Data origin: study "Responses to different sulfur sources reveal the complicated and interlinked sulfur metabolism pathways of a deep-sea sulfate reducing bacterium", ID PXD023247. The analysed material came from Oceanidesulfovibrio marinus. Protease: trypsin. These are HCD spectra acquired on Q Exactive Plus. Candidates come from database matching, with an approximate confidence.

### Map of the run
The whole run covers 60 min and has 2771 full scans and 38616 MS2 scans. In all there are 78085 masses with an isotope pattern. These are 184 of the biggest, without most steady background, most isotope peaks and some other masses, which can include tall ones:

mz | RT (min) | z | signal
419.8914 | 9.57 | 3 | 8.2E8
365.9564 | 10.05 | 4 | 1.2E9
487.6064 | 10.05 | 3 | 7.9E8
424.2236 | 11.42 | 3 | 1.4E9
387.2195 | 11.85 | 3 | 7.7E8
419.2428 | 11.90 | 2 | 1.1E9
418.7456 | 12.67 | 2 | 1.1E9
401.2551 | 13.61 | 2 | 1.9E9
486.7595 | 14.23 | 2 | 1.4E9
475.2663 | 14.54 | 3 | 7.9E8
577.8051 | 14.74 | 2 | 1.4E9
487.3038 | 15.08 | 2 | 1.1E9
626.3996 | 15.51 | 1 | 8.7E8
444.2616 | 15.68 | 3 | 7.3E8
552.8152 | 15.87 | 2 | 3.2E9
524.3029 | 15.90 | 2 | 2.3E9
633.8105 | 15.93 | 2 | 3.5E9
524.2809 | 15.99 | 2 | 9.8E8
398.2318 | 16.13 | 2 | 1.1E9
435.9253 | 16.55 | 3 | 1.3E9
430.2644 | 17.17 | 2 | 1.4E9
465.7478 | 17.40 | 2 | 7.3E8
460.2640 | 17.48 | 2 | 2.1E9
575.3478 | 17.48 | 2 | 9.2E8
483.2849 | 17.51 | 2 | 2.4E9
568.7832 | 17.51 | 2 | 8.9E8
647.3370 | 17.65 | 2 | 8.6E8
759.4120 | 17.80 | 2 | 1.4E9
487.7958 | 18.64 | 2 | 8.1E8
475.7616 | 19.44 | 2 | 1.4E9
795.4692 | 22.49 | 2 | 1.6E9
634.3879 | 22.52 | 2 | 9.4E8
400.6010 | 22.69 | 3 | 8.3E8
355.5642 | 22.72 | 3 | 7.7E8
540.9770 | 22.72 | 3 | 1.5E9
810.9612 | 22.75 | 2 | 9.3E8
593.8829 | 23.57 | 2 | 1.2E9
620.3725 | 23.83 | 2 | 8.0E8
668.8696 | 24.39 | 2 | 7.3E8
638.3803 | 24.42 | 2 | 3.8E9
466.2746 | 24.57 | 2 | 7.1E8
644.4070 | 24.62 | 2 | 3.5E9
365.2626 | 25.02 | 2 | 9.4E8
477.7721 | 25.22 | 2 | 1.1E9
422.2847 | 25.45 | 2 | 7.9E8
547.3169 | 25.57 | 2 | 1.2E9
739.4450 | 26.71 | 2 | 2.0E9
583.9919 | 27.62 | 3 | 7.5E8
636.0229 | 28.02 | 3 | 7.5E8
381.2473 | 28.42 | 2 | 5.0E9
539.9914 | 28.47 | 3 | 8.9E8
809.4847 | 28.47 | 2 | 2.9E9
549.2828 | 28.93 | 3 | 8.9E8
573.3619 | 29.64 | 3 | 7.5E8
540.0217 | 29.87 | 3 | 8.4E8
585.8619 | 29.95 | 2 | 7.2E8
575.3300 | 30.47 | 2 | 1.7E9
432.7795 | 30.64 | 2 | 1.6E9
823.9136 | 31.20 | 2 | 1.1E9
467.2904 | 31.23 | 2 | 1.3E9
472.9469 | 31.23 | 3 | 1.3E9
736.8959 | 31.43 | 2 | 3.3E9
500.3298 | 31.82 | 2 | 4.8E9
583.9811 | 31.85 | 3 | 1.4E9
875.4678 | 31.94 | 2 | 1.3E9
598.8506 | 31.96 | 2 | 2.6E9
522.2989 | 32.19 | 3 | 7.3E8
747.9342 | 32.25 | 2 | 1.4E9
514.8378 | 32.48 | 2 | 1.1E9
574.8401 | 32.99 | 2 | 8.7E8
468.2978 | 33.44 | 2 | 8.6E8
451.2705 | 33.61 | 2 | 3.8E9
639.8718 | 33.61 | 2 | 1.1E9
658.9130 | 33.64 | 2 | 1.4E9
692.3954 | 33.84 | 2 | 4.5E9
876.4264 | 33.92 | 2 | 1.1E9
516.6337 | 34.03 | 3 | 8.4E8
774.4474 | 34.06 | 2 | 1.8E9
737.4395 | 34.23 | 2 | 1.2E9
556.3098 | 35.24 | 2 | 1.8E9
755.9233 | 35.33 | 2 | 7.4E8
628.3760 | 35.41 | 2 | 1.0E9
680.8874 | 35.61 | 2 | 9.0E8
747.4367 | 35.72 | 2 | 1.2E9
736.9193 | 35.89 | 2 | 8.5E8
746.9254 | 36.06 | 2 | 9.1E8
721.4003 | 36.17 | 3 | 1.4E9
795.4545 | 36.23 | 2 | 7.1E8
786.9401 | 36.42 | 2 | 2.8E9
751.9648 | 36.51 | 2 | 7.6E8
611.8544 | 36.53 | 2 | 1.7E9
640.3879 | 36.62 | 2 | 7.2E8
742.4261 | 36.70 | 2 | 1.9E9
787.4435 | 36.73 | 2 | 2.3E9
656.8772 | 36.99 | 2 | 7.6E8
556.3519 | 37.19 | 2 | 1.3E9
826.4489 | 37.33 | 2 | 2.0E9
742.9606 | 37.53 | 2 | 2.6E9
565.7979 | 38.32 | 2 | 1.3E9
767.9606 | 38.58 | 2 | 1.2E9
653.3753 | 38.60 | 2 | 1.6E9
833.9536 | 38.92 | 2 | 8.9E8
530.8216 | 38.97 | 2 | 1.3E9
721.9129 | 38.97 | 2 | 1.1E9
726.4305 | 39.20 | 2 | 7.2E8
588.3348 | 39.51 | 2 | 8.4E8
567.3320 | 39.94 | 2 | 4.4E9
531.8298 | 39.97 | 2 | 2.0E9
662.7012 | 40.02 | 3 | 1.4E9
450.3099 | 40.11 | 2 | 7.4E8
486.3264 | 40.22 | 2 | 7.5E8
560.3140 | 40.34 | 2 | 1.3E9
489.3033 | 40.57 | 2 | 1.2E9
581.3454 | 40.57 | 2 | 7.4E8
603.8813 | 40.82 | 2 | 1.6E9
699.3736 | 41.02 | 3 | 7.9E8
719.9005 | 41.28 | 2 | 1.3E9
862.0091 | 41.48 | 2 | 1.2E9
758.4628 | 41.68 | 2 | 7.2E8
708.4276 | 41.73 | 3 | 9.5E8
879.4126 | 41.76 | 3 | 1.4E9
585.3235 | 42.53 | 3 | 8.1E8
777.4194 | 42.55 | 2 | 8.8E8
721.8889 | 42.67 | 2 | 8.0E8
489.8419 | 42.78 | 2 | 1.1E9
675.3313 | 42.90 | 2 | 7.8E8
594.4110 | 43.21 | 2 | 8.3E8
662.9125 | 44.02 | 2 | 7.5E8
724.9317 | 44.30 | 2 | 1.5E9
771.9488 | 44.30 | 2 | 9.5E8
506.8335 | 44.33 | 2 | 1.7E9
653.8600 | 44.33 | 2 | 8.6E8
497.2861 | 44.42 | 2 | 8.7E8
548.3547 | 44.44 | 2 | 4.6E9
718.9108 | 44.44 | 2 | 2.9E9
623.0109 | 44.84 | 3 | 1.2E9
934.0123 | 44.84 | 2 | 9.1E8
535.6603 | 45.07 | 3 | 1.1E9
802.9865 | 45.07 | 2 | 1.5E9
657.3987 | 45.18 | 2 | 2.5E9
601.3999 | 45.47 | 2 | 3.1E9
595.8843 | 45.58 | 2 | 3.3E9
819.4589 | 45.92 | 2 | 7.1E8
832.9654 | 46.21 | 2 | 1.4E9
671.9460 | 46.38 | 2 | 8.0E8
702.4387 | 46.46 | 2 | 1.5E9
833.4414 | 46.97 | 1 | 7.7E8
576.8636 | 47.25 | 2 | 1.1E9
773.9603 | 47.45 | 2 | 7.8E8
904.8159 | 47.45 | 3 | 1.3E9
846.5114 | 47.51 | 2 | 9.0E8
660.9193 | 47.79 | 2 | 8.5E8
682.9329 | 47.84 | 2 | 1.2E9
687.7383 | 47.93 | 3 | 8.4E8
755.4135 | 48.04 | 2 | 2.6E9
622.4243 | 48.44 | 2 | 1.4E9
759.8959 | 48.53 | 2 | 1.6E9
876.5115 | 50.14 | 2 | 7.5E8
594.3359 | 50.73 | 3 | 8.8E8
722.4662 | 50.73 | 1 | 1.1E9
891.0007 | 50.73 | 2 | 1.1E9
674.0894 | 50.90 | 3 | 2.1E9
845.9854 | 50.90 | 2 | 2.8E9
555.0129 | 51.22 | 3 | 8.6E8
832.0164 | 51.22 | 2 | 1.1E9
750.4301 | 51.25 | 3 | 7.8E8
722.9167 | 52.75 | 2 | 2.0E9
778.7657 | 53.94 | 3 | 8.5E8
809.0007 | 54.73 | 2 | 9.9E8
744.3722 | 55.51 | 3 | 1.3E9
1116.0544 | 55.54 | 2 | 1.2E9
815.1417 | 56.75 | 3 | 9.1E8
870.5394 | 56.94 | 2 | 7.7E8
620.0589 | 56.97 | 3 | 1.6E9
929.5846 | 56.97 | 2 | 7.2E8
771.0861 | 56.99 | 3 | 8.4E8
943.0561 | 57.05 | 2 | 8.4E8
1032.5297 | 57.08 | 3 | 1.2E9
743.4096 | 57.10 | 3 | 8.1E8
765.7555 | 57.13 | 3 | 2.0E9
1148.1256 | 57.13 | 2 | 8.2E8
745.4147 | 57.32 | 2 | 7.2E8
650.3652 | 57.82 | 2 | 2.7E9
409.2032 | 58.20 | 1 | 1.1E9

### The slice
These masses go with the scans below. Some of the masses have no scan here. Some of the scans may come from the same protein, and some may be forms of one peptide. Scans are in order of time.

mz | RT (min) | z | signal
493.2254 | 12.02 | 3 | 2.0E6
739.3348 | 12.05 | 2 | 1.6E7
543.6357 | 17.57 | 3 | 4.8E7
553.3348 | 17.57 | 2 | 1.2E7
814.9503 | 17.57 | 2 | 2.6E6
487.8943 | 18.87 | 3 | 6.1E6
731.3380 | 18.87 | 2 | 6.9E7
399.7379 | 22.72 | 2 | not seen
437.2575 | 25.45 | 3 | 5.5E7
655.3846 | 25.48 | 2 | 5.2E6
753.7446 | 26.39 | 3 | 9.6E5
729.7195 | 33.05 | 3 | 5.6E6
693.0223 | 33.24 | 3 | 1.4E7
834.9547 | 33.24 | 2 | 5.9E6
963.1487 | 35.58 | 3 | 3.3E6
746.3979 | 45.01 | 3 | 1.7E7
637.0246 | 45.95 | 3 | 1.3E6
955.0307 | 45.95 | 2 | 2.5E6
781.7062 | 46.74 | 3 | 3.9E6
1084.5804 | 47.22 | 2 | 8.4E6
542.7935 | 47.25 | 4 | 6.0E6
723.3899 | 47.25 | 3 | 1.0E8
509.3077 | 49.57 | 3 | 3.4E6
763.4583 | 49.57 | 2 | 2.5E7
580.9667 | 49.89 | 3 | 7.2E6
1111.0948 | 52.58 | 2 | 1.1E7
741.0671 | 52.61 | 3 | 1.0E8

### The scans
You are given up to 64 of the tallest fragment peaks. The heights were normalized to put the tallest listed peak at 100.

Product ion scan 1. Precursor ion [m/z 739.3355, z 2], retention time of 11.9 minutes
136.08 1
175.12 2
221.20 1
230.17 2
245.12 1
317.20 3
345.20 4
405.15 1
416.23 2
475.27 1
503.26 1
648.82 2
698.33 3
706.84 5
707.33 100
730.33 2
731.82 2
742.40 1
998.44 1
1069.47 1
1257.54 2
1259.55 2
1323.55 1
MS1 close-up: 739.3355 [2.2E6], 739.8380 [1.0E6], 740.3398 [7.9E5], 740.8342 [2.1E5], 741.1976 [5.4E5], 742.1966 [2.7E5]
Peptide: [TMT6plex]-DASM[Oxidation]GVSYC[Carbamidomethyl]SR
Confidence in the match: high
Lower-ranked matches: none close
Annotated peaks: 136.08: Imm-Y, 175.12: y1+, 230.17: tag ion, 245.12: y2-NH3+, 317.20: a1+, 345.20: b1+, 405.15: y3-NH3+, 416.23: b2+, 475.27: a3+, 503.26: b3+, 707.33: parent-CH4SO++, 730.33: parent-H2O++, 742.40: b6-CH4SO+, 998.44: y9-CH4SO+, 1069.47: y10-CH4SO+

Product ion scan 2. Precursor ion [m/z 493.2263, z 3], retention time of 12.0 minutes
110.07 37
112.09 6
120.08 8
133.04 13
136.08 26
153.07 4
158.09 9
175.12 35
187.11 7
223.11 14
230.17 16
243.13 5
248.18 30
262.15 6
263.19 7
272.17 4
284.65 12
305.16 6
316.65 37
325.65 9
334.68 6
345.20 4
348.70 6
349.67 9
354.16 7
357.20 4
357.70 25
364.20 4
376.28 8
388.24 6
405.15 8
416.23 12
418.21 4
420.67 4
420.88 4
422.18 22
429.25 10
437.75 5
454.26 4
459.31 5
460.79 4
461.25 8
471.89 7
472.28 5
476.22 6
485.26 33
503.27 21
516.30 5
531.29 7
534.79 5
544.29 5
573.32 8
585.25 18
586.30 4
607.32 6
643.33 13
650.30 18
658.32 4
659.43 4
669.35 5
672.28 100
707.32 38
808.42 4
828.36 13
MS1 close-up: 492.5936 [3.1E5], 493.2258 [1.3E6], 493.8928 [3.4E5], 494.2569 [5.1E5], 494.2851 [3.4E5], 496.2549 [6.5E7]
Same neutral mass as scan 1, in a different charge state and at about the same time. Shared peaks include scan 1's b1+, b2+, b3+ and y1+.
Peptide: [TMT6plex]-DASM[Oxidation]GVSYC[Carbamidomethyl]SR
Confidence in the match: high
Lower-ranked matches: none close
Annotated peaks: 112.09: Imm-R-NH3, 133.04: Imm-C(cam), 136.08: Imm-Y, 158.09: y1-NH3+, 175.12: y1+, 187.11: int. VS, 230.17: tag ion, 262.15: y2+, 345.20: b1+, 388.24: a2+, 405.15: y3-NH3+, 416.23: b2+, 422.18: y3+, 471.89: parent-CH4SO+++, 485.26: b3-H2O+, 503.27: b3+, 585.25: y4+, 586.30: b4-CH4SO+, 643.33: b5-CH4SO+, 650.30: b4+, 672.28: y5+, 707.32: b5+, 828.36: y7+

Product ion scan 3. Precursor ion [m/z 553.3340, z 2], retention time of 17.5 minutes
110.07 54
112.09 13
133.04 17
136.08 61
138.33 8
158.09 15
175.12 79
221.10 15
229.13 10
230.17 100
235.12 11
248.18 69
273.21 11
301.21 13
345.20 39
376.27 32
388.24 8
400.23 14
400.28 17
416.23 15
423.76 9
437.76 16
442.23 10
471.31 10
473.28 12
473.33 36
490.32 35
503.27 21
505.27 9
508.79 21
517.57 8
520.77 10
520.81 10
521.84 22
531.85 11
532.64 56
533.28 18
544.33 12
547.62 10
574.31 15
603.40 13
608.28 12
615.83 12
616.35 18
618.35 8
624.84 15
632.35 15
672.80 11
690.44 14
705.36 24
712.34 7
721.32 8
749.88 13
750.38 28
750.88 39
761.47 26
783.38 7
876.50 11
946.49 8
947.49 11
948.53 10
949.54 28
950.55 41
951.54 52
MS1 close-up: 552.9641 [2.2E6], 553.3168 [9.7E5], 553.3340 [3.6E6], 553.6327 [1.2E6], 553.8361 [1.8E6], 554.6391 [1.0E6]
Peptide: [TMT6plex]-DASIGGK[TMT6plex]
Confidence in the match: medium
Lower-ranked matches: [TMT6plex]-DASLGGK[TMT6plex], very low
Annotated peaks (top candidate): 230.17: tag ion, 345.20: b1+, 376.27: y1+, 388.24: a2+, 416.23: b2+, 490.32: y3+, 503.27: b3+, 544.33: parent-H2O++, 603.40: y4+, 616.35: b4+, 690.44: y5+, 761.47: y6+

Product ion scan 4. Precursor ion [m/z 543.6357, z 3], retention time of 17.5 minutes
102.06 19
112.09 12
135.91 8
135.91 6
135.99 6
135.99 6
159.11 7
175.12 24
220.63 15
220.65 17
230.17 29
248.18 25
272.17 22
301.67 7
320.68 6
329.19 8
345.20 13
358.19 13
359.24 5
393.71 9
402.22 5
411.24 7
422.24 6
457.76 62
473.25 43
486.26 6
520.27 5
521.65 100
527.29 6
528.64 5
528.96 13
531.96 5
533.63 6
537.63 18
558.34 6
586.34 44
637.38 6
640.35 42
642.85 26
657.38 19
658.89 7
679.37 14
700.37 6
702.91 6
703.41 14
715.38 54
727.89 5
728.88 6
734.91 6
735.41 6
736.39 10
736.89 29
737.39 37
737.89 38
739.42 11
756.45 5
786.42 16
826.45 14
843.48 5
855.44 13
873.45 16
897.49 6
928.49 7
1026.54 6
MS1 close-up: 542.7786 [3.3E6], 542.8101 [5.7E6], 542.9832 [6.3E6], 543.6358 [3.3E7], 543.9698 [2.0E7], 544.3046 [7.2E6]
Peptide: [TMT6plex]-DGAIEASVTQRPR
Confidence in the match: high
Lower-ranked matches: none close
Annotated peaks: 102.06: Imm-E, 112.09: Imm-R-NH3, 175.12: y1+, 230.17: tag ion, 272.17: y2+, 320.68: y5-NH3++, 329.19: y5++, 345.20: b1+, 402.22: b2+, 411.24: y3-NH3+, 422.24: y7++, 457.76: y8++, 473.25: b3+, 537.63: parent-H2O+++, 558.34: a4+, 586.34: b4+, 640.35: y5-NH3+, 642.85: y12++, 657.38: y5+, 679.37: b11++, 715.38: b5+, 727.89: b12++, 739.42: y6-NH3+, 756.45: y6+, 786.42: b6+, 826.45: y7-NH3+, 843.48: y7+, 855.44: b7-H2O+, 873.45: b7+, 897.49: y8-NH3+, 1026.54: y9-NH3+

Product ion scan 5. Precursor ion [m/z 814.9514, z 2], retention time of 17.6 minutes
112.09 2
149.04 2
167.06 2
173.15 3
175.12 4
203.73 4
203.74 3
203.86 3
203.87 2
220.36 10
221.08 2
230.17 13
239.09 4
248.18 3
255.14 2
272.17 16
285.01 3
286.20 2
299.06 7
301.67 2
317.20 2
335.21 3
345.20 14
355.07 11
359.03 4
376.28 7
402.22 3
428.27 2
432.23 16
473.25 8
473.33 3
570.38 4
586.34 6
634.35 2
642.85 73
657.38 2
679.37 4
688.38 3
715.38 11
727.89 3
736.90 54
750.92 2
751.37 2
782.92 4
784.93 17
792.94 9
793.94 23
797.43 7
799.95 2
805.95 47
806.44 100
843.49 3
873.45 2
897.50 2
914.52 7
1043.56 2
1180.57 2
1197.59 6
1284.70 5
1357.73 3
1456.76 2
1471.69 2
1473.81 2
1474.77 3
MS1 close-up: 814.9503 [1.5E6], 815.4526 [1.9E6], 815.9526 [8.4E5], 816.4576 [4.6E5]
Same neutral mass as scan 4, at another charge and at about the same time. Recurring here: scan 4's b7+, b11++, b12++, y1+, y2+, y5+, y7+ and y12++.
Peptide: [TMT6plex]-DGAIEASVTQRPR
Confidence in the match: high
Lower-ranked matches: none close
Annotated peaks: 112.09: Imm-R-NH3, 175.12: y1+, 230.17: tag ion, 255.14: y2-NH3+, 272.17: y2+, 317.20: a1+, 345.20: b1+, 402.22: b2+, 428.27: y3+, 473.25: b3+, 586.34: b4+, 634.35: y12-NH3++, 642.85: y12++, 657.38: y5+, 679.37: b11++, 715.38: b5+, 727.89: b12++, 805.95: parent-H2O++, 806.44: parent-NH3++, 843.49: y7+, 873.45: b7+, 897.50: y8-NH3+, 914.52: y8+, 1043.56: y9+, 1284.70: y12+, 1357.73: b11+

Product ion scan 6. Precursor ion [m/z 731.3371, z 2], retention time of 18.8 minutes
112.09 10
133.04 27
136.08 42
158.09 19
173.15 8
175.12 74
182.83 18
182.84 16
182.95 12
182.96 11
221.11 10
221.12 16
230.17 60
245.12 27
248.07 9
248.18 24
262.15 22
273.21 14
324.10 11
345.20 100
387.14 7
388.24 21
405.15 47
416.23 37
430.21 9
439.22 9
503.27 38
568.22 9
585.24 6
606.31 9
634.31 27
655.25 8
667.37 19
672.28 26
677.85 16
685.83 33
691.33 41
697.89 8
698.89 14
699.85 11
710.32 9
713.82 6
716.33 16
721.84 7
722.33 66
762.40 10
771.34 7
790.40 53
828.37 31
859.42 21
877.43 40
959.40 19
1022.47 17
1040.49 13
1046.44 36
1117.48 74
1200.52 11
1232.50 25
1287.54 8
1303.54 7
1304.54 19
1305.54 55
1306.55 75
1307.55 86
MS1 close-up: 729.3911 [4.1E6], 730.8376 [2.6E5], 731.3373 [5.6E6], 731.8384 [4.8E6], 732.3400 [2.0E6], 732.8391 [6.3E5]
Compared with scan 1, the neutral mass is about 16.00 Da lighter. The peaks in common include scan 1's b1+, b2+, b3+ and y1+.
Peptide: [TMT6plex]-DASMGVSYC[Carbamidomethyl]SR
Confidence in the match: high
Lower-ranked matches: none close
Annotated peaks: 112.09: Imm-R-NH3, 133.04: Imm-C(cam), 136.08: Imm-Y, 158.09: y1-NH3+, 175.12: y1+, 230.17: tag ion, 245.12: y2-NH3+, 248.07: int. C[Carbamidomethyl]S, 262.15: y2+, 324.10: int. YC[Carbamidomethyl], 345.20: b1+, 388.24: a2+, 405.15: y3-NH3+, 416.23: b2+, 503.27: b3+, 568.22: y4-NH3+, 585.24: y4+, 606.31: a4+, 634.31: b4+, 655.25: y5-NH3+, 672.28: y5+, 691.33: b5+, 722.33: parent-H2O++, 762.40: a6+, 771.34: y6+, 790.40: b6+, 828.37: y7+, 859.42: b7-H2O+, 877.43: b7+, 959.40: y8+, 1022.47: b8-H2O+, 1040.49: b8+, 1046.44: y9+, 1117.48: y10+, 1200.52: b9+

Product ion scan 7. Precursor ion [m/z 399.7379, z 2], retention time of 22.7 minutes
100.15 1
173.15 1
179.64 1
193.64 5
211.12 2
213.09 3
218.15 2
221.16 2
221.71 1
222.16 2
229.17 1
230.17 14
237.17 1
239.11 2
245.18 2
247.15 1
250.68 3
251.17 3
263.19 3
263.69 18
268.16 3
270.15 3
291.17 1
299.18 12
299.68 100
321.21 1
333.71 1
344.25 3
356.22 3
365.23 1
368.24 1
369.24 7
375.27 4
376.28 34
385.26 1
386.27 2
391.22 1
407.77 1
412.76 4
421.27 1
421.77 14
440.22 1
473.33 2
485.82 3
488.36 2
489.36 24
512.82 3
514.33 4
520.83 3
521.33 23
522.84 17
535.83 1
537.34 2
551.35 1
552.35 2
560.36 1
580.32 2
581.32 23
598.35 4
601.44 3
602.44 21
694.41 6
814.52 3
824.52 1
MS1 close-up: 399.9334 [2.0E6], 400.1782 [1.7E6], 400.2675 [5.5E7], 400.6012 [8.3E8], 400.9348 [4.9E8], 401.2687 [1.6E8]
Peptide: unidentified

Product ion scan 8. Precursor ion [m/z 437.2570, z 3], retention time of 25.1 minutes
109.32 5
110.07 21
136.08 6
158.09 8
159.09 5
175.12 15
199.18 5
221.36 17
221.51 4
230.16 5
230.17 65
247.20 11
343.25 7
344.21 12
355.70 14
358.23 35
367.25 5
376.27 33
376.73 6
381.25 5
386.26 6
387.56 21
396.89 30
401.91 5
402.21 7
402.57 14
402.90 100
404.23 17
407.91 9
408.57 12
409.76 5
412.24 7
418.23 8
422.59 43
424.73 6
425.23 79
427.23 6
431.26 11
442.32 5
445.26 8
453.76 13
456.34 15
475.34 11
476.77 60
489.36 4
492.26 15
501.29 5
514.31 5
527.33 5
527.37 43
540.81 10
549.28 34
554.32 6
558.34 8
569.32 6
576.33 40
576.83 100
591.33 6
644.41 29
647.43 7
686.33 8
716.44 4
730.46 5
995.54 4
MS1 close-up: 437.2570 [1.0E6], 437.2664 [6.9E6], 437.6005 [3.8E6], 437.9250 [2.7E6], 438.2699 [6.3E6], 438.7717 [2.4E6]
Peptide: [TMT6plex]-LLAPHGPYGR
Confidence in the match: high
Lower-ranked matches: none close
Annotated peaks: 110.07: Imm-H, 136.08: Imm-Y, 158.09: y1-NH3+, 175.12: y1+, 230.17: tag ion, 343.25: b1+, 381.25: b5++, 409.76: b6++, 456.34: b2+, 492.26: y4+, 527.37: b3+, 549.28: y5+, 686.33: y6+

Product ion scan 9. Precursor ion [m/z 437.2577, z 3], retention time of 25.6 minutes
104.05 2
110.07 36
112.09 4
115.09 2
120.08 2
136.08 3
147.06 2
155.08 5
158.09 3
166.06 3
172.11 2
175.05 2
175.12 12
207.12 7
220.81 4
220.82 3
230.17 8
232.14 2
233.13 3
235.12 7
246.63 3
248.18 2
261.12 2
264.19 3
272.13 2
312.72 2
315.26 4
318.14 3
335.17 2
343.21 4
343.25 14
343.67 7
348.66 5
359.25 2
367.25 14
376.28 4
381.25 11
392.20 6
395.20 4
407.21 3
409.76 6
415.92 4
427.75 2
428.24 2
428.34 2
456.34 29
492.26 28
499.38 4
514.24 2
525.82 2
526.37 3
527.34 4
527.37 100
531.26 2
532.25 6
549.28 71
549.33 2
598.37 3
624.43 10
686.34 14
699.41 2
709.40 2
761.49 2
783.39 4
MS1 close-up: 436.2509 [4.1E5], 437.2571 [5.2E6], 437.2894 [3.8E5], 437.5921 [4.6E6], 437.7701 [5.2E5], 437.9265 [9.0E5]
Same precursor as scan 8. Recurring here: scan 8's b2+, b3+, b5++, b6++, y1+, y4+, y5+ and y6+.
Peptide: [TMT6plex]-LLAPHGPYGR
Confidence in the match: high
Lower-ranked matches: none close
Annotated peaks: 110.07: Imm-H, 112.09: Imm-R-NH3, 136.08: Imm-Y, 155.08: int. GP, 158.09: y1-NH3+, 175.12: y1+, 207.12: int. PH-CO, 230.17: tag ion, 232.14: y2+, 233.13: int. PY-CO, 235.12: int. PH, 246.63: y4++, 261.12: int. PY, 315.26: a1+, 318.14: int. GPY, 343.25: b1+, 343.67: y6++, 381.25: b5++, 392.20: y7++, 395.20: y3+, 409.76: b6++, 428.34: a2+, 456.34: b2+, 492.26: y4+, 499.38: a3+, 527.37: b3+, 532.25: y5-NH3+, 549.28: y5+, 624.43: b4+, 686.34: y6+, 761.49: b5+, 783.39: y7+

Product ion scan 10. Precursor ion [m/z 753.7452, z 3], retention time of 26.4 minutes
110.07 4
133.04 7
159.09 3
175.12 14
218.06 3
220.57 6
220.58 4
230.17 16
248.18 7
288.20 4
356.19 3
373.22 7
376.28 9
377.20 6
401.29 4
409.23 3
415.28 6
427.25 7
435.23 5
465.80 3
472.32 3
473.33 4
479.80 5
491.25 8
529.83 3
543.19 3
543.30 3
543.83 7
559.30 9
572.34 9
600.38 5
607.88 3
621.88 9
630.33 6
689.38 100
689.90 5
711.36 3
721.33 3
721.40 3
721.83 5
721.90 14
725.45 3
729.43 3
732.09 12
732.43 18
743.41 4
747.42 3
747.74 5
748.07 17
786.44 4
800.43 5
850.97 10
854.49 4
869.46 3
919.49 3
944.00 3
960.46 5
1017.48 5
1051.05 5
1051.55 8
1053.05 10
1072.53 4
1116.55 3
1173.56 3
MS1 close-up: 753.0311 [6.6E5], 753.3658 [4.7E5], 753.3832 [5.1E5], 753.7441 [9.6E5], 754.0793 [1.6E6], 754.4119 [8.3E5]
Peptide: [TMT6plex]-K[TMT6plex]LEEQGVSQNEWPTR
Confidence in the match: high
Lower-ranked matches: none close
Annotated peaks: 159.09: Imm-W, 175.12: y1+, 230.17: tag ion, 356.19: y3-NH3+, 373.22: y3+, 415.28: b3++, 479.80: b4++, 543.83: b5++, 559.30: y4+, 572.34: b6++, 621.88: b7++, 729.43: b9++, 747.74: parent-H2O+++, 748.07: parent-NH3+++, 786.44: b10++, 850.97: b11++, 944.00: b12++, 1017.48: y8+, 1116.55: y9+, 1173.56: y10+

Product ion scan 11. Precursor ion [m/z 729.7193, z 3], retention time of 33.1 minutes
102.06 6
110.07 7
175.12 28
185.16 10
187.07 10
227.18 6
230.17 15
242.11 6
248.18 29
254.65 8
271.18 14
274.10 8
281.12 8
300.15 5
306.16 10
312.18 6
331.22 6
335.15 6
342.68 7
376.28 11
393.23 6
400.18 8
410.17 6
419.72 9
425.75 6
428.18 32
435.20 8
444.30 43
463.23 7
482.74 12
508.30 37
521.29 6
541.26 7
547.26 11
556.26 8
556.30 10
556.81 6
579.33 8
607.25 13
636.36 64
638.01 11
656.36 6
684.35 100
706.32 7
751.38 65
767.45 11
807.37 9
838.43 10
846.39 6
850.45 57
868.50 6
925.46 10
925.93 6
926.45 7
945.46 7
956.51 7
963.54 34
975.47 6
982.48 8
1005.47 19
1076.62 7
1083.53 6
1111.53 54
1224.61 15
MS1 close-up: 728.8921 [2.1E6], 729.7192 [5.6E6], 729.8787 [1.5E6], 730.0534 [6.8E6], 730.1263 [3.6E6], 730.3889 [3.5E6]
Peptide: [TMT6plex]-YYQPGSGEILVDGAPVHR
Confidence in the match: high
Lower-ranked matches: none close
Annotated peaks: 102.06: Imm-E, 110.07: Imm-H, 175.12: y1+, 187.07: int. GE, 227.18: int. IL, 230.17: tag ion, 242.11: int. PGS, 254.65: y4++, 274.10: int. SGE, 300.15: int. GEI, 312.18: y2+, 393.23: b1+, 428.18: int. PGSGE, 508.30: y4+, 541.26: int. PGSGEI, 556.30: b2+, 579.33: y5+, 636.36: y6+, 656.36: a3+, 684.35: b3+, 751.38: y7+, 838.43: b5+, 850.45: y8+, 925.46: b6+, 963.54: y9+, 982.48: b7+, 1076.62: y10+, 1083.53: a8+, 1111.53: b8+, 1224.61: b9+

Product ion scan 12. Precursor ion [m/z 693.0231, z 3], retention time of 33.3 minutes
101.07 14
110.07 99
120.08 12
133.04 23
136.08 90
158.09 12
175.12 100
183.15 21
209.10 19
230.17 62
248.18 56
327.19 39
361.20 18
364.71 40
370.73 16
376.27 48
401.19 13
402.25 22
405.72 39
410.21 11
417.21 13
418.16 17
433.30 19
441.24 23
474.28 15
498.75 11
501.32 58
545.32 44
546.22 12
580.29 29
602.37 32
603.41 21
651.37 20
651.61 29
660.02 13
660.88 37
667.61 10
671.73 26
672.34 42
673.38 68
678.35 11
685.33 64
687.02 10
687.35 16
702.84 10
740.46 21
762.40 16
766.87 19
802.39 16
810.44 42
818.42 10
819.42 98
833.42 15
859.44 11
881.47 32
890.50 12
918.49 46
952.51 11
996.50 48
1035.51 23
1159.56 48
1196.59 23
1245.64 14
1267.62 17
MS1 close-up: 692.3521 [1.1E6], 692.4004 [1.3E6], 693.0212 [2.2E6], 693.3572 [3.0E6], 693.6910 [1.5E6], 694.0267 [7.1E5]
Peptide: [TMT6plex]-TAVTC[Carbamidomethyl]GVYDAHQALWR
Confidence in the match: high
Lower-ranked matches: none close
Annotated peaks: 101.07: Imm-Q, 110.07: Imm-H, 133.04: Imm-C(cam), 136.08: Imm-Y, 158.09: y1-NH3+, 175.12: y1+, 209.10: int. AH, 230.17: tag ion, 361.20: y2+, 402.25: b2+, 405.72: y6++, 441.24: y7++, 474.28: y3+, 498.75: y8++, 501.32: b3+, 545.32: y4+, 580.29: y9++, 602.37: b4+, 673.38: y5+, 687.02: parent-H2O+++, 687.35: parent-NH3+++, 702.84: b11++, 762.40: b5+, 766.87: b12++, 802.39: b13++, 810.44: y6+, 819.42: b6+, 881.47: y7+, 890.50: a7+, 918.49: b7+, 996.50: y8+, 1159.56: y9+, 1196.59: b9+, 1267.62: b10+

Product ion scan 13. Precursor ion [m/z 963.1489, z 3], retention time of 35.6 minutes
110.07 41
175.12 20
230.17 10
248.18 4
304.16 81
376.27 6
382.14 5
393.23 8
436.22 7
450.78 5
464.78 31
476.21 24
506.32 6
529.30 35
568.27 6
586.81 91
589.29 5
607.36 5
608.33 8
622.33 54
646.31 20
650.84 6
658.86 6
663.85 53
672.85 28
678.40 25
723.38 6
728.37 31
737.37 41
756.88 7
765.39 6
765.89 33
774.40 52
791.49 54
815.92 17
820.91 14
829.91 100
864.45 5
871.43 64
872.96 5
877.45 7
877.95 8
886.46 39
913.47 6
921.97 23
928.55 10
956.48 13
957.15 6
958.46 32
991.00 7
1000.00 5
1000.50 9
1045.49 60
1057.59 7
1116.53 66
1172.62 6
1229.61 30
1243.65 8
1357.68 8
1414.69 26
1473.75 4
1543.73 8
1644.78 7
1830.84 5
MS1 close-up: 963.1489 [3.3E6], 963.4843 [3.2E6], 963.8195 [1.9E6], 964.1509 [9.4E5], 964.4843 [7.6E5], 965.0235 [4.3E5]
Peptide: [TMT6plex]-YLTALHEDATEGQLASSPQGLGDER
Confidence in the match: high
Lower-ranked matches: none close
Annotated peaks: 110.07: Imm-H, 175.12: y1+, 230.17: tag ion, 304.16: y2+, 382.14: int. HED, 393.23: b1+, 436.22: y8++, 464.78: b6++, 476.21: y4+, 506.32: b2+, 529.30: b7++, 568.27: int. PQGLGD, 586.81: b8++, 589.29: y5+, 607.36: b3+, 622.33: b9++, 646.31: y6+, 663.85: b10-H2O++, 672.85: b10++, 678.40: b4+, 728.37: b11-H2O++, 737.37: b11++, 756.88: b12-H2O++, 765.89: b12++, 791.49: b5+, 820.91: b13-H2O++, 829.91: b13++, 871.43: y8+, 877.45: b14-H2O++, 877.95: b14-NH3++, 886.46: b14++, 913.47: b15-NH3++, 921.97: b15++, 928.55: b6+, 956.48: b16-H2O++, 957.15: parent-H2O+++, 958.46: y9+, 1000.00: b17-H2O++, 1000.50: b17-NH3++, 1045.49: y10+, 1057.59: b7+, 1116.53: y11+, 1172.62: b8+, 1229.61: y12+, 1243.65: b9+, 1357.68: y13+, 1414.69: y14+, 1473.75: b11+, 1543.73: y15+, 1644.78: y16+, 1830.84: y18+

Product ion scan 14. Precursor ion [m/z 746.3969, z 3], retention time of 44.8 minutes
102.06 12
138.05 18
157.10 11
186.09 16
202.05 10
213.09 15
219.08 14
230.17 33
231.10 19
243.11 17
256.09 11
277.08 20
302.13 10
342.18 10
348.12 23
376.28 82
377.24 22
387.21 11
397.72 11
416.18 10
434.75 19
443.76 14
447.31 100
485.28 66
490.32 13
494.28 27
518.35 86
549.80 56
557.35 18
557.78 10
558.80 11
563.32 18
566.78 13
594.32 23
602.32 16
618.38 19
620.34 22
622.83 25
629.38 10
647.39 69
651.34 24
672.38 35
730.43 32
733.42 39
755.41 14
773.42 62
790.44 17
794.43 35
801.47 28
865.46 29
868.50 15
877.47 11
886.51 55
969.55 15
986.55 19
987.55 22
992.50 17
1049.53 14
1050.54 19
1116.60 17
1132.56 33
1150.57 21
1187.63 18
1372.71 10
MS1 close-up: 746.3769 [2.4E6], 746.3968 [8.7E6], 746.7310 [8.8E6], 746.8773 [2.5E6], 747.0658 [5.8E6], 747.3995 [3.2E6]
Peptide: [TMT6plex]-DIVDTITEAGGAAM[Oxidation]EAAK[TMT6plex]
Confidence in the match: high
Lower-ranked matches: none close
Annotated peaks: 102.06: Imm-E, 186.09: int. AGG, 213.09: int. TE-H2O, 219.08: int. AM[Oxidation], 230.17: tag ion, 231.10: int. TE, 277.08: int. M[Oxidation]E, 302.13: int. TEA, 348.12: int. AM[Oxidation]E, 376.28: y1+, 397.72: y5++, 447.31: y2+, 518.35: y3+, 557.35: b3+, 629.38: y4-H2O+, 647.39: y4+, 672.38: b4+, 730.43: y5-CH4SO+, 755.41: b5-H2O+, 773.42: b5+, 794.43: y5+, 801.47: y6-CH4SO+, 865.46: y6+, 868.50: b6-H2O+, 886.51: b6+, 969.55: b7-H2O+, 986.55: y9-CH4SO+, 987.55: b7+, 1050.54: y9+, 1116.60: b8+, 1187.63: b9+, 1372.71: b12+

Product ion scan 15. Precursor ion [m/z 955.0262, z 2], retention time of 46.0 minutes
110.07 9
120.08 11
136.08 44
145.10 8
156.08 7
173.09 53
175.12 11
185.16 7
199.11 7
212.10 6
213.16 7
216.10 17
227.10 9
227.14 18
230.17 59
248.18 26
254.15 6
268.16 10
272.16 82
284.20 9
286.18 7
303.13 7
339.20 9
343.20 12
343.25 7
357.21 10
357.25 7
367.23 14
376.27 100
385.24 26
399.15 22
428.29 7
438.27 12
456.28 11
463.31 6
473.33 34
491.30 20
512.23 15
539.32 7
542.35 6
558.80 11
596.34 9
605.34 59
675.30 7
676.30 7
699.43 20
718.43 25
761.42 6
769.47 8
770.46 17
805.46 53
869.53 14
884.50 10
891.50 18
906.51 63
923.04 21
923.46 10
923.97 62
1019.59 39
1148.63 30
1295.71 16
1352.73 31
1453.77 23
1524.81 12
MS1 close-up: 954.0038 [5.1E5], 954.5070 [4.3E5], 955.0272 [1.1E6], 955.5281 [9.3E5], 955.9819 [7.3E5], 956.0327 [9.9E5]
Peptide: TAVLATGFELTSINDK[TMT6plex]
Confidence in the match: high
Lower-ranked matches: none close
Annotated peaks: 120.08: Imm-F, 145.10: a2+, 173.09: b2+, 185.16: int. VL-CO, 213.16: int. VL, 230.17: tag ion, 254.15: b3-H2O+, 268.16: int. LAT-H2O, 272.16: b3+, 284.20: int. AVL, 286.18: int. LAT, 343.20: int. LATG, 357.25: a4+, 367.23: b4-H2O+, 376.27: y1+, 385.24: b4+, 428.29: a5+, 438.27: b5-H2O+, 456.28: b5+, 491.30: y2+, 539.32: b6-H2O+, 596.34: b7-H2O+, 605.34: y3+, 718.43: y4+, 761.42: b8+, 805.46: y5+, 906.51: y6+, 1019.59: y7+, 1148.63: y8+, 1295.71: y9+, 1352.73: y10+, 1453.77: y11+, 1524.81: y12+

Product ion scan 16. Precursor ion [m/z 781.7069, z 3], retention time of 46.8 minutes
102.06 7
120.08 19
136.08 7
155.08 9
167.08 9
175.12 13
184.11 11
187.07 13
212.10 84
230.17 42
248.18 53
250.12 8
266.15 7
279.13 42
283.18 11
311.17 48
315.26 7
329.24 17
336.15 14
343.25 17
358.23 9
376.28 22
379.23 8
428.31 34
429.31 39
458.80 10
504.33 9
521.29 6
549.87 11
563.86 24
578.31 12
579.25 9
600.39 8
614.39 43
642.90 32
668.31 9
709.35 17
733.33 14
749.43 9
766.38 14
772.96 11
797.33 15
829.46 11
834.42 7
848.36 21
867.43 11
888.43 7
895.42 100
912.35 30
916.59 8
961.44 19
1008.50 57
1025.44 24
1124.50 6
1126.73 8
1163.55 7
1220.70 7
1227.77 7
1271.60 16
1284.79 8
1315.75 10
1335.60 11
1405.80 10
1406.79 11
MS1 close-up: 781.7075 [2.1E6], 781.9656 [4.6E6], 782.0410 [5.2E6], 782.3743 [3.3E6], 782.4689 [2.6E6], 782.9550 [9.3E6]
Peptide: [TMT6plex]-QYGMGEIPNVIDSMQM[Oxidation]ER
Confidence in the match: fairly high
Lower-ranked matches: [TMT6plex]-QYGMGEIPNVIDSM[Oxidation]QMER, very low
Annotated peaks (top candidate): 102.06: Imm-E, 136.08: Imm-Y, 175.12: y1+, 230.17: tag ion, 311.17: int. PNV, 358.23: b1+, 521.29: b2+, 578.31: b3+, 579.25: y4+, 668.31: y11++, 709.35: b4+, 733.33: y6-CH4SO+, 766.38: b5+, 797.33: y6+, 848.36: y7-CH4SO+, 867.43: a6+, 895.42: b6+, 912.35: y7+, 961.44: y8-CH4SO+, 1008.50: b7+, 1025.44: y8+, 1124.50: y9+, 1271.60: y11-CH4SO+, 1335.60: y11+

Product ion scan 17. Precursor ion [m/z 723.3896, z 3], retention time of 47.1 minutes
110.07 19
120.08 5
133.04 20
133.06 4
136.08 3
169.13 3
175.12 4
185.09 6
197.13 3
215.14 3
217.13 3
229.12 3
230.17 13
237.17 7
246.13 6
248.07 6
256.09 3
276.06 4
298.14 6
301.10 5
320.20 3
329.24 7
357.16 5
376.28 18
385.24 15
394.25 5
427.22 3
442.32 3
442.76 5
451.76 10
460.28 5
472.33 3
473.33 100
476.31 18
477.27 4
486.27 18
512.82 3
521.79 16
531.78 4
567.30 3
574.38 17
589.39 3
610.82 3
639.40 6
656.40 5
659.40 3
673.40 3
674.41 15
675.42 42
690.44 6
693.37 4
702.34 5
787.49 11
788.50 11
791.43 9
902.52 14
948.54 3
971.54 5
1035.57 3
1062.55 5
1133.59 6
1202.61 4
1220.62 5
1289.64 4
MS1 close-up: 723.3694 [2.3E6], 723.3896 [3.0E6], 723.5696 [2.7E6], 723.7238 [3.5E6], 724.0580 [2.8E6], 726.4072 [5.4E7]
Peptide: [TMT6plex]-VFPTLDC[Carbamidomethyl]ASC[Carbamidomethyl]ITTPK[TMT6plex]
Confidence in the match: high
Lower-ranked matches: none close
Annotated peaks: 120.08: Imm-F, 133.04: Imm-C(cam), 197.13: int. TL-H2O, 215.14: int. TL, 229.12: int. LD, 230.17: tag ion, 237.17: y2++, 248.07: int. SC[Carbamidomethyl], 276.06: int. DC[Carbamidomethyl], 329.24: b1+, 376.28: y1+, 427.22: int. PTLD, 473.33: y2+, 476.31: b2+, 574.38: y3+, 656.40: b4-H2O+, 674.41: b4+, 675.42: y4+, 787.49: b5+, 788.50: y5+, 902.52: b6+, 948.54: y6+, 1035.57: y7+, 1062.55: b7+, 1133.59: b8+, 1202.61: b9-H2O+, 1220.62: b9+

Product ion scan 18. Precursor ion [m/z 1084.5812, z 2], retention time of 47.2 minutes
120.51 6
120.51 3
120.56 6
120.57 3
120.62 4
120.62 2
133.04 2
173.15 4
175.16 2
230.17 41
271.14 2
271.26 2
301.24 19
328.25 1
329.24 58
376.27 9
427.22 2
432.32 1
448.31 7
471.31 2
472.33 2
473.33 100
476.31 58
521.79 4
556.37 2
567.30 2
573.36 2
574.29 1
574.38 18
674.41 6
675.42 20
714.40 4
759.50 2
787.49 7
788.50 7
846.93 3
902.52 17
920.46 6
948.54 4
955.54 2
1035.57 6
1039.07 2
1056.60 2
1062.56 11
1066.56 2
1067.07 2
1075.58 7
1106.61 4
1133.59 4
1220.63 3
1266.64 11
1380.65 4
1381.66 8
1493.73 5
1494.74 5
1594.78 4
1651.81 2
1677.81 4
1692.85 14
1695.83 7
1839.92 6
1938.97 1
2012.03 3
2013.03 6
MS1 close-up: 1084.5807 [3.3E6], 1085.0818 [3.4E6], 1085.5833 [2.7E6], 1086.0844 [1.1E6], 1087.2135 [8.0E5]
Same neutral mass as scan 17, at another charge and at about the same time. Shared peaks include that scan's b8+, y1+, y2+, y3+, y4+, y5+, y6+ and y7+.
Peptide: [TMT6plex]-VFPTLDC[Carbamidomethyl]ASC[Carbamidomethyl]ITTPK[TMT6plex]
Confidence in the match: high
Lower-ranked matches: none close
Annotated peaks: 133.04: Imm-C(cam), 230.17: tag ion, 301.24: a1+, 329.24: b1+, 376.27: y1+, 427.22: int. PTLD, 448.31: a2+, 473.33: y2+, 476.31: b2+, 556.37: y3-H2O+, 573.36: b3+, 574.38: y3+, 674.41: b4+, 675.42: y4+, 759.50: a5+, 787.49: b5+, 788.50: y5+, 846.93: y13++, 902.52: b6+, 920.46: y14++, 948.54: y6+, 1035.57: y7+, 1075.58: parent-H2O++, 1106.61: y8+, 1133.59: b8+, 1266.64: y9+, 1380.65: b10+, 1381.66: y10+, 1493.73: b11+, 1494.74: y11+, 1594.78: b12+, 1677.81: b13-H2O+, 1692.85: y13+, 1695.83: b13+, 1839.92: y14+

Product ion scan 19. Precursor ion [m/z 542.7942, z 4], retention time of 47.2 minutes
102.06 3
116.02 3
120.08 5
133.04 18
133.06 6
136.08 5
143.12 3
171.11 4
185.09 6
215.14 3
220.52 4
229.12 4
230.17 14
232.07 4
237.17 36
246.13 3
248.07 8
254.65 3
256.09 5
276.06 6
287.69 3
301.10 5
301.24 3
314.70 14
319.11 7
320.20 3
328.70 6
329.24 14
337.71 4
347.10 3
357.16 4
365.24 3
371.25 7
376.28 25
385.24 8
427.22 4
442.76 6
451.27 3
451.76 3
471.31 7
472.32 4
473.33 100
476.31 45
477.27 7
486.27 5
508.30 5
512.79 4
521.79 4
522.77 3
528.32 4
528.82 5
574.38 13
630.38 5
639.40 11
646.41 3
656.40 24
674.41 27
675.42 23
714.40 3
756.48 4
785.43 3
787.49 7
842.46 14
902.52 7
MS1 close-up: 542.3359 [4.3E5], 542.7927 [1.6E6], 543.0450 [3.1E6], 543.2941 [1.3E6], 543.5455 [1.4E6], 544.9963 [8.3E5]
The same neutral mass as scan 18, in a different charge state and at about the same time. Shared peaks include that scan's b2+, b4+, b5+, b6+, y1+, y2+, y3+ and y4+.
Peptide: [TMT6plex]-VFPTLDC[Carbamidomethyl]ASC[Carbamidomethyl]ITTPK[TMT6plex]
Confidence in the match: high
Lower-ranked matches: none close
Annotated peaks: 120.08: Imm-F, 133.04: Imm-C(cam), 215.14: int. TL, 229.12: int. LD, 230.17: tag ion, 232.07: int. C[Carbamidomethyl]A, 237.17: y2++, 248.07: int. SC[Carbamidomethyl], 276.06: int. DC[Carbamidomethyl], 287.69: y3++, 301.10: int. C[Carbamidomethyl]AS-H2O, 301.24: a1+, 319.11: int. C[Carbamidomethyl]AS, 329.24: b1+, 347.10: int. DC[Carbamidomethyl]A, 376.28: y1+, 427.22: int. PTLD, 473.33: y2+, 476.31: b2+, 574.38: y3+, 646.41: a4+, 656.40: b4-H2O+, 674.41: b4+, 675.42: y4+, 787.49: b5+, 902.52: b6+

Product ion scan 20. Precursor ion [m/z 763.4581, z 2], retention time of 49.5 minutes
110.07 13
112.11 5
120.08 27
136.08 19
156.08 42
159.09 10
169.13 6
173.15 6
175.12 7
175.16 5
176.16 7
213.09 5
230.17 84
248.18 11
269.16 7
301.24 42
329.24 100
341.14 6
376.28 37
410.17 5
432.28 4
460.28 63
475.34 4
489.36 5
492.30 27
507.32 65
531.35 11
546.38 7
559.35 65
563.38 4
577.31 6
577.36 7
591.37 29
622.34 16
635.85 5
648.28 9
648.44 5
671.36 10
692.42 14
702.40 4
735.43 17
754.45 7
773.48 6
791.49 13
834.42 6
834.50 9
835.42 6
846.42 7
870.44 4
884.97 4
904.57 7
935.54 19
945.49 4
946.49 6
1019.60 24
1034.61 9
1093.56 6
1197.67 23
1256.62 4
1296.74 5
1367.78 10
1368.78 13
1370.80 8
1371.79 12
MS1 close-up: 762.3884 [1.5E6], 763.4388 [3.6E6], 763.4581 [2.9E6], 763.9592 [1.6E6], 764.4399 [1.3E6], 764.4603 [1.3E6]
Peptide: [TMT6plex]-VYVTVLDMK[TMT6plex]
Confidence in the match: high
Lower-ranked matches: none close
Annotated peaks: 136.08: Imm-Y, 230.17: tag ion, 301.24: a1+, 329.24: b1+, 376.28: y1+, 492.30: b2+, 507.32: y2+, 563.38: a3+, 591.37: b3+, 622.34: y3+, 692.42: b4+, 735.43: y4+, 754.45: parent-H2O++, 773.48: b5-H2O+, 791.49: b5+, 834.50: y5+, 904.57: b6+, 935.54: y6+, 1019.60: b7+, 1034.61: y7+, 1197.67: y8+

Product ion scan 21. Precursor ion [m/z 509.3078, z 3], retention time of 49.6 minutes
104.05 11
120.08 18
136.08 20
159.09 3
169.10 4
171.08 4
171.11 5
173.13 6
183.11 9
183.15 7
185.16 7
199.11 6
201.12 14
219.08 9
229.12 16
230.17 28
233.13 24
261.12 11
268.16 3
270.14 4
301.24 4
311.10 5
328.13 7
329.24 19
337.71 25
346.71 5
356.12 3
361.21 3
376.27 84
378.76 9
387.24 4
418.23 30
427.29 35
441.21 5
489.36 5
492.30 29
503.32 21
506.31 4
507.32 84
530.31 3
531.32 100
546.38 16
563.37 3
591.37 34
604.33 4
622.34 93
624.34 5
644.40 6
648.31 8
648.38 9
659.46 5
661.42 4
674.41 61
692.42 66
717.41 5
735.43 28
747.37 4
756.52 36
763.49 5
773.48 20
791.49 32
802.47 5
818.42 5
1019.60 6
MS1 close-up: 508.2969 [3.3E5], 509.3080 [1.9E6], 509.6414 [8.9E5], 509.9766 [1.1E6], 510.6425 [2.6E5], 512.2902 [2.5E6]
The same neutral mass as scan 20, at another charge and at about the same time. The peaks in common include that scan's b3+, b4+, b5+, b7+, y1+, y2+, y3+ and y4+.
Peptide: [TMT6plex]-VYVTVLDMK[TMT6plex]
Confidence in the match: high
Lower-ranked matches: none close
Annotated peaks: 104.05: Imm-M, 136.08: Imm-Y, 173.13: int. VT-CO, 183.11: int. VT-H2O, 201.12: int. VT, 229.12: int. LD, 230.17: tag ion, 301.24: a1+, 329.24: b1+, 376.27: y1+, 492.30: b2+, 507.32: y2+, 563.37: a3+, 591.37: b3+, 604.33: y3-H2O+, 622.34: y3+, 674.41: b4-H2O+, 692.42: b4+, 717.41: y4-H2O+, 735.43: y4+, 763.49: a5+, 773.48: b5-H2O+, 791.49: b5+, 1019.60: b7+

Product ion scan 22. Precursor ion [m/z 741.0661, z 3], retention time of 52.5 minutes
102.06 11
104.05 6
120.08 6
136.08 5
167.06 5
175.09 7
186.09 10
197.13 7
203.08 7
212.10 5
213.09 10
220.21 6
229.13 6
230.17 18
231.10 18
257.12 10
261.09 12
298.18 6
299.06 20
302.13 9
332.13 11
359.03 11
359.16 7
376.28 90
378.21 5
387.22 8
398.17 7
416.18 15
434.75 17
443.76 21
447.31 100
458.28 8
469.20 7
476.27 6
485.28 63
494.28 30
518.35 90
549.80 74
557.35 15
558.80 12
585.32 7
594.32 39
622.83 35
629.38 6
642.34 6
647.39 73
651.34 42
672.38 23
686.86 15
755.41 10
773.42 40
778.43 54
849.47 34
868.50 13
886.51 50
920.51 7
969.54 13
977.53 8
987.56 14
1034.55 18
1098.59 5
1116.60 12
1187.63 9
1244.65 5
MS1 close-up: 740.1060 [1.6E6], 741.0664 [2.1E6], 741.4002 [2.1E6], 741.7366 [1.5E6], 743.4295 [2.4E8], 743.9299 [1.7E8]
Relative to scan 14, this peptide measures about 15.99 Da lighter. Recurring here: that scan's b6+, b7+, b8+, b9+, y1+, y2+, y3+ and y4+. Moved by the same mass: scan 14's y5+ to 778.43, y6+ to 849.47, y9+ to 1034.55.
Peptide: [TMT6plex]-DIVDTITEAGGAAMEAAK[TMT6plex]
Confidence in the match: high
Lower-ranked matches: none close
Annotated peaks: 102.06: Imm-E, 104.05: Imm-M, 175.09: int. AM-CO, 186.09: int. AGG, 203.08: int. AM, 213.09: int. TE-H2O, 230.17: tag ion, 231.10: int. TE, 257.12: int. AGGA, 261.09: int. ME, 302.13: int. TEA, 332.13: int. AME, 359.16: int. TEAG, 376.28: y1+, 447.31: y2+, 458.28: b2+, 518.35: y3+, 557.35: b3+, 629.38: y4-H2O+, 647.39: y4+, 672.38: b4+, 755.41: b5-H2O+, 773.42: b5+, 778.43: y5+, 849.47: y6+, 868.50: b6-H2O+, 886.51: b6+, 920.51: y7+, 969.54: b7-H2O+, 977.53: y8+, 987.56: b7+, 1034.55: y9+, 1098.59: b8-H2O+, 1116.60: b8+, 1187.63: b9+, 1244.65: b10+

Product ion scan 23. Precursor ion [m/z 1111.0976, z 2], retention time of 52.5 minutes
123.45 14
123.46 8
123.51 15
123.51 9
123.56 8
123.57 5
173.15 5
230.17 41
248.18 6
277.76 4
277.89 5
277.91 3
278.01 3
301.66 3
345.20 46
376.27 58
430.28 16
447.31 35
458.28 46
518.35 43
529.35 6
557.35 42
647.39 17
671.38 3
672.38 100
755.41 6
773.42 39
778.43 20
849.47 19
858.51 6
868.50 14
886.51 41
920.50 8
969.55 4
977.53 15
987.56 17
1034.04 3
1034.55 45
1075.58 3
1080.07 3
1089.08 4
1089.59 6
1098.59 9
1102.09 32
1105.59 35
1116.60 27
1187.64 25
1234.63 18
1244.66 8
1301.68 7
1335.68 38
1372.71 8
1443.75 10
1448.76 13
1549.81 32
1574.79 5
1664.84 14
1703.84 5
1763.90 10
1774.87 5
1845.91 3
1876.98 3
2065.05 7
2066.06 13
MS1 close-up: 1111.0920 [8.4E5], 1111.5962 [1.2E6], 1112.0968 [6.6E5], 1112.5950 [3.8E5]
Same neutral mass as scan 22, in a different charge state and at about the same time. The peaks in common include that scan's y2+, y3+, y4+, y5+, y6+, y7+, y8+ and y9+.
Peptide: [TMT6plex]-DIVDTITEAGGAAMEAAK[TMT6plex]
Confidence in the match: high
Lower-ranked matches: none close
Annotated peaks: 230.17: tag ion, 345.20: b1+, 376.27: y1+, 430.28: a2+, 447.31: y2+, 458.28: b2+, 518.35: y3+, 529.35: a3+, 557.35: b3+, 647.39: y4+, 672.38: b4+, 755.41: b5-H2O+, 773.42: b5+, 778.43: y5+, 849.47: y6+, 858.51: a6+, 868.50: b6-H2O+, 886.51: b6+, 920.50: y7+, 969.55: b7-H2O+, 977.53: y8+, 987.56: b7+, 1034.55: y9+, 1098.59: b8-H2O+, 1102.09: parent-H2O++, 1105.59: y10+, 1116.60: b8+, 1187.64: b9+, 1234.63: y11+, 1244.66: b10+, 1301.68: b11+, 1335.68: y12+, 1372.71: b12+, 1443.75: b13+, 1448.76: y13+, 1549.81: y14+, 1574.79: b14+, 1664.84: y15+, 1703.84: b15+, 1763.90: y16+, 1774.87: b16+, 1845.91: b17+, 1876.98: y17+

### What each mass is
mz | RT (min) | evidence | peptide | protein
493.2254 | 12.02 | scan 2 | [TMT6plex]-DASM[Oxidation]GVSYC[Carbamidomethyl]SR | CoB--CoM heterodisulfide reductase iron-sulfur subunit A family protein (A0A6P1ZHA7)
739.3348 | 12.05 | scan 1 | [TMT6plex]-DASM[Oxidation]GVSYC[Carbamidomethyl]SR | CoB--CoM heterodisulfide reductase iron-sulfur subunit A family protein (A0A6P1ZHA7)
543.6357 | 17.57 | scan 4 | [TMT6plex]-DGAIEASVTQRPR | CoB--CoM heterodisulfide reductase iron-sulfur subunit A family protein (A0A6P1ZHA7)
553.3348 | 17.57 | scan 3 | [TMT6plex]-DASIGGK[TMT6plex] (I or L uncertain) | CoB--CoM heterodisulfide reductase iron-sulfur subunit A family protein (A0A6P1ZHA7)
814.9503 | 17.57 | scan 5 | [TMT6plex]-DGAIEASVTQRPR | CoB--CoM heterodisulfide reductase iron-sulfur subunit A family protein (A0A6P1ZHA7)
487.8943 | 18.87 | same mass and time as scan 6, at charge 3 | [TMT6plex]-DASMGVSYC[Carbamidomethyl]SR | CoB--CoM heterodisulfide reductase iron-sulfur subunit A family protein (A0A6P1ZHA7)
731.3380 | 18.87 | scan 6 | [TMT6plex]-DASMGVSYC[Carbamidomethyl]SR | CoB--CoM heterodisulfide reductase iron-sulfur subunit A family protein (A0A6P1ZHA7)
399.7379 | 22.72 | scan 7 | unknown | -
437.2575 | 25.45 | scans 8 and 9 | [TMT6plex]-LLAPHGPYGR | CoB--CoM heterodisulfide reductase iron-sulfur subunit A family protein (A0A6P1ZHA7)
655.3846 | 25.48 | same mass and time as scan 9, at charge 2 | [TMT6plex]-LLAPHGPYGR | CoB--CoM heterodisulfide reductase iron-sulfur subunit A family protein (A0A6P1ZHA7)
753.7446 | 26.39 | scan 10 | [TMT6plex]-K[TMT6plex]LEEQGVSQNEWPTR | cas6e
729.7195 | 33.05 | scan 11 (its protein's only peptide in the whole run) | [TMT6plex]-YYQPGSGEILVDGAPVHR | ABC transporter ATP-binding protein (A0ABX6NG76) (rests on one peptide)
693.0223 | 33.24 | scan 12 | [TMT6plex]-TAVTC[Carbamidomethyl]GVYDAHQALWR | cas6e
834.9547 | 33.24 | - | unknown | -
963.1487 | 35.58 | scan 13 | [TMT6plex]-YLTALHEDATEGQLASSPQGLGDER | CoB--CoM heterodisulfide reductase iron-sulfur subunit A family protein (A0A6P1ZHA7)
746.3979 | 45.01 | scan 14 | [TMT6plex]-DIVDTITEAGGAAM[Oxidation]EAAK[TMT6plex] | CoB--CoM heterodisulfide reductase iron-sulfur subunit A family protein (A0A6P1ZHA7)
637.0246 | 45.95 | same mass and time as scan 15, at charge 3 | TAVLATGFELTSINDK[TMT6plex] | CoB--CoM heterodisulfide reductase iron-sulfur subunit A family protein (A0A6P1ZHA7)
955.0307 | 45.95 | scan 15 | TAVLATGFELTSINDK[TMT6plex] | CoB--CoM heterodisulfide reductase iron-sulfur subunit A family protein (A0A6P1ZHA7)
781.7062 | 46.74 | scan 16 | [TMT6plex]-QYGMGEIPNVIDSMQM[Oxidation]ER (site uncertain) | CoB--CoM heterodisulfide reductase iron-sulfur subunit A family protein (A0A6P1ZHA7)
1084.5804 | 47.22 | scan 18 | [TMT6plex]-VFPTLDC[Carbamidomethyl]ASC[Carbamidomethyl]ITTPK[TMT6plex] | CoB--CoM heterodisulfide reductase iron-sulfur subunit A family protein (A0A6P1ZHA7)
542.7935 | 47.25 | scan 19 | [TMT6plex]-VFPTLDC[Carbamidomethyl]ASC[Carbamidomethyl]ITTPK[TMT6plex] | CoB--CoM heterodisulfide reductase iron-sulfur subunit A family protein (A0A6P1ZHA7)
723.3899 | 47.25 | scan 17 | [TMT6plex]-VFPTLDC[Carbamidomethyl]ASC[Carbamidomethyl]ITTPK[TMT6plex] | CoB--CoM heterodisulfide reductase iron-sulfur subunit A family protein (A0A6P1ZHA7)
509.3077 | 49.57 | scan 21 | [TMT6plex]-VYVTVLDMK[TMT6plex] | cas6e
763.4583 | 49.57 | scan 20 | [TMT6plex]-VYVTVLDMK[TMT6plex] | cas6e
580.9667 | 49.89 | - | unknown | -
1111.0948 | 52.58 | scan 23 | [TMT6plex]-DIVDTITEAGGAAMEAAK[TMT6plex] | CoB--CoM heterodisulfide reductase iron-sulfur subunit A family protein (A0A6P1ZHA7)
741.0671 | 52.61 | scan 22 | [TMT6plex]-DIVDTITEAGGAAMEAAK[TMT6plex] | CoB--CoM heterodisulfide reductase iron-sulfur subunit A family protein (A0A6P1ZHA7)

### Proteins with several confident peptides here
- Scans 1, 2, 3, 4, 5, 6, 8, 9, 13, 14, 15, 16, 17, 18, 19, 22 and 23: 9 peptides of CoB--CoM heterodisulfide reductase iron-sulfur subunit A family protein (DQK91_16370, A0A6P1ZHA7). These scans cover residues 40-46, 53-67, 92-104, 188-203, 205-232, 255-265 and 405-447 of its 454 residues.
- Scans 10, 12, 20 and 21: 3 peptides of Type I-E CRISPR-associated protein Cas6/Cse3/CasE (cas6e, A0ABX6NEJ7). These scans cover residues 12-27, 112-126 and 173-181 of its 217 residues.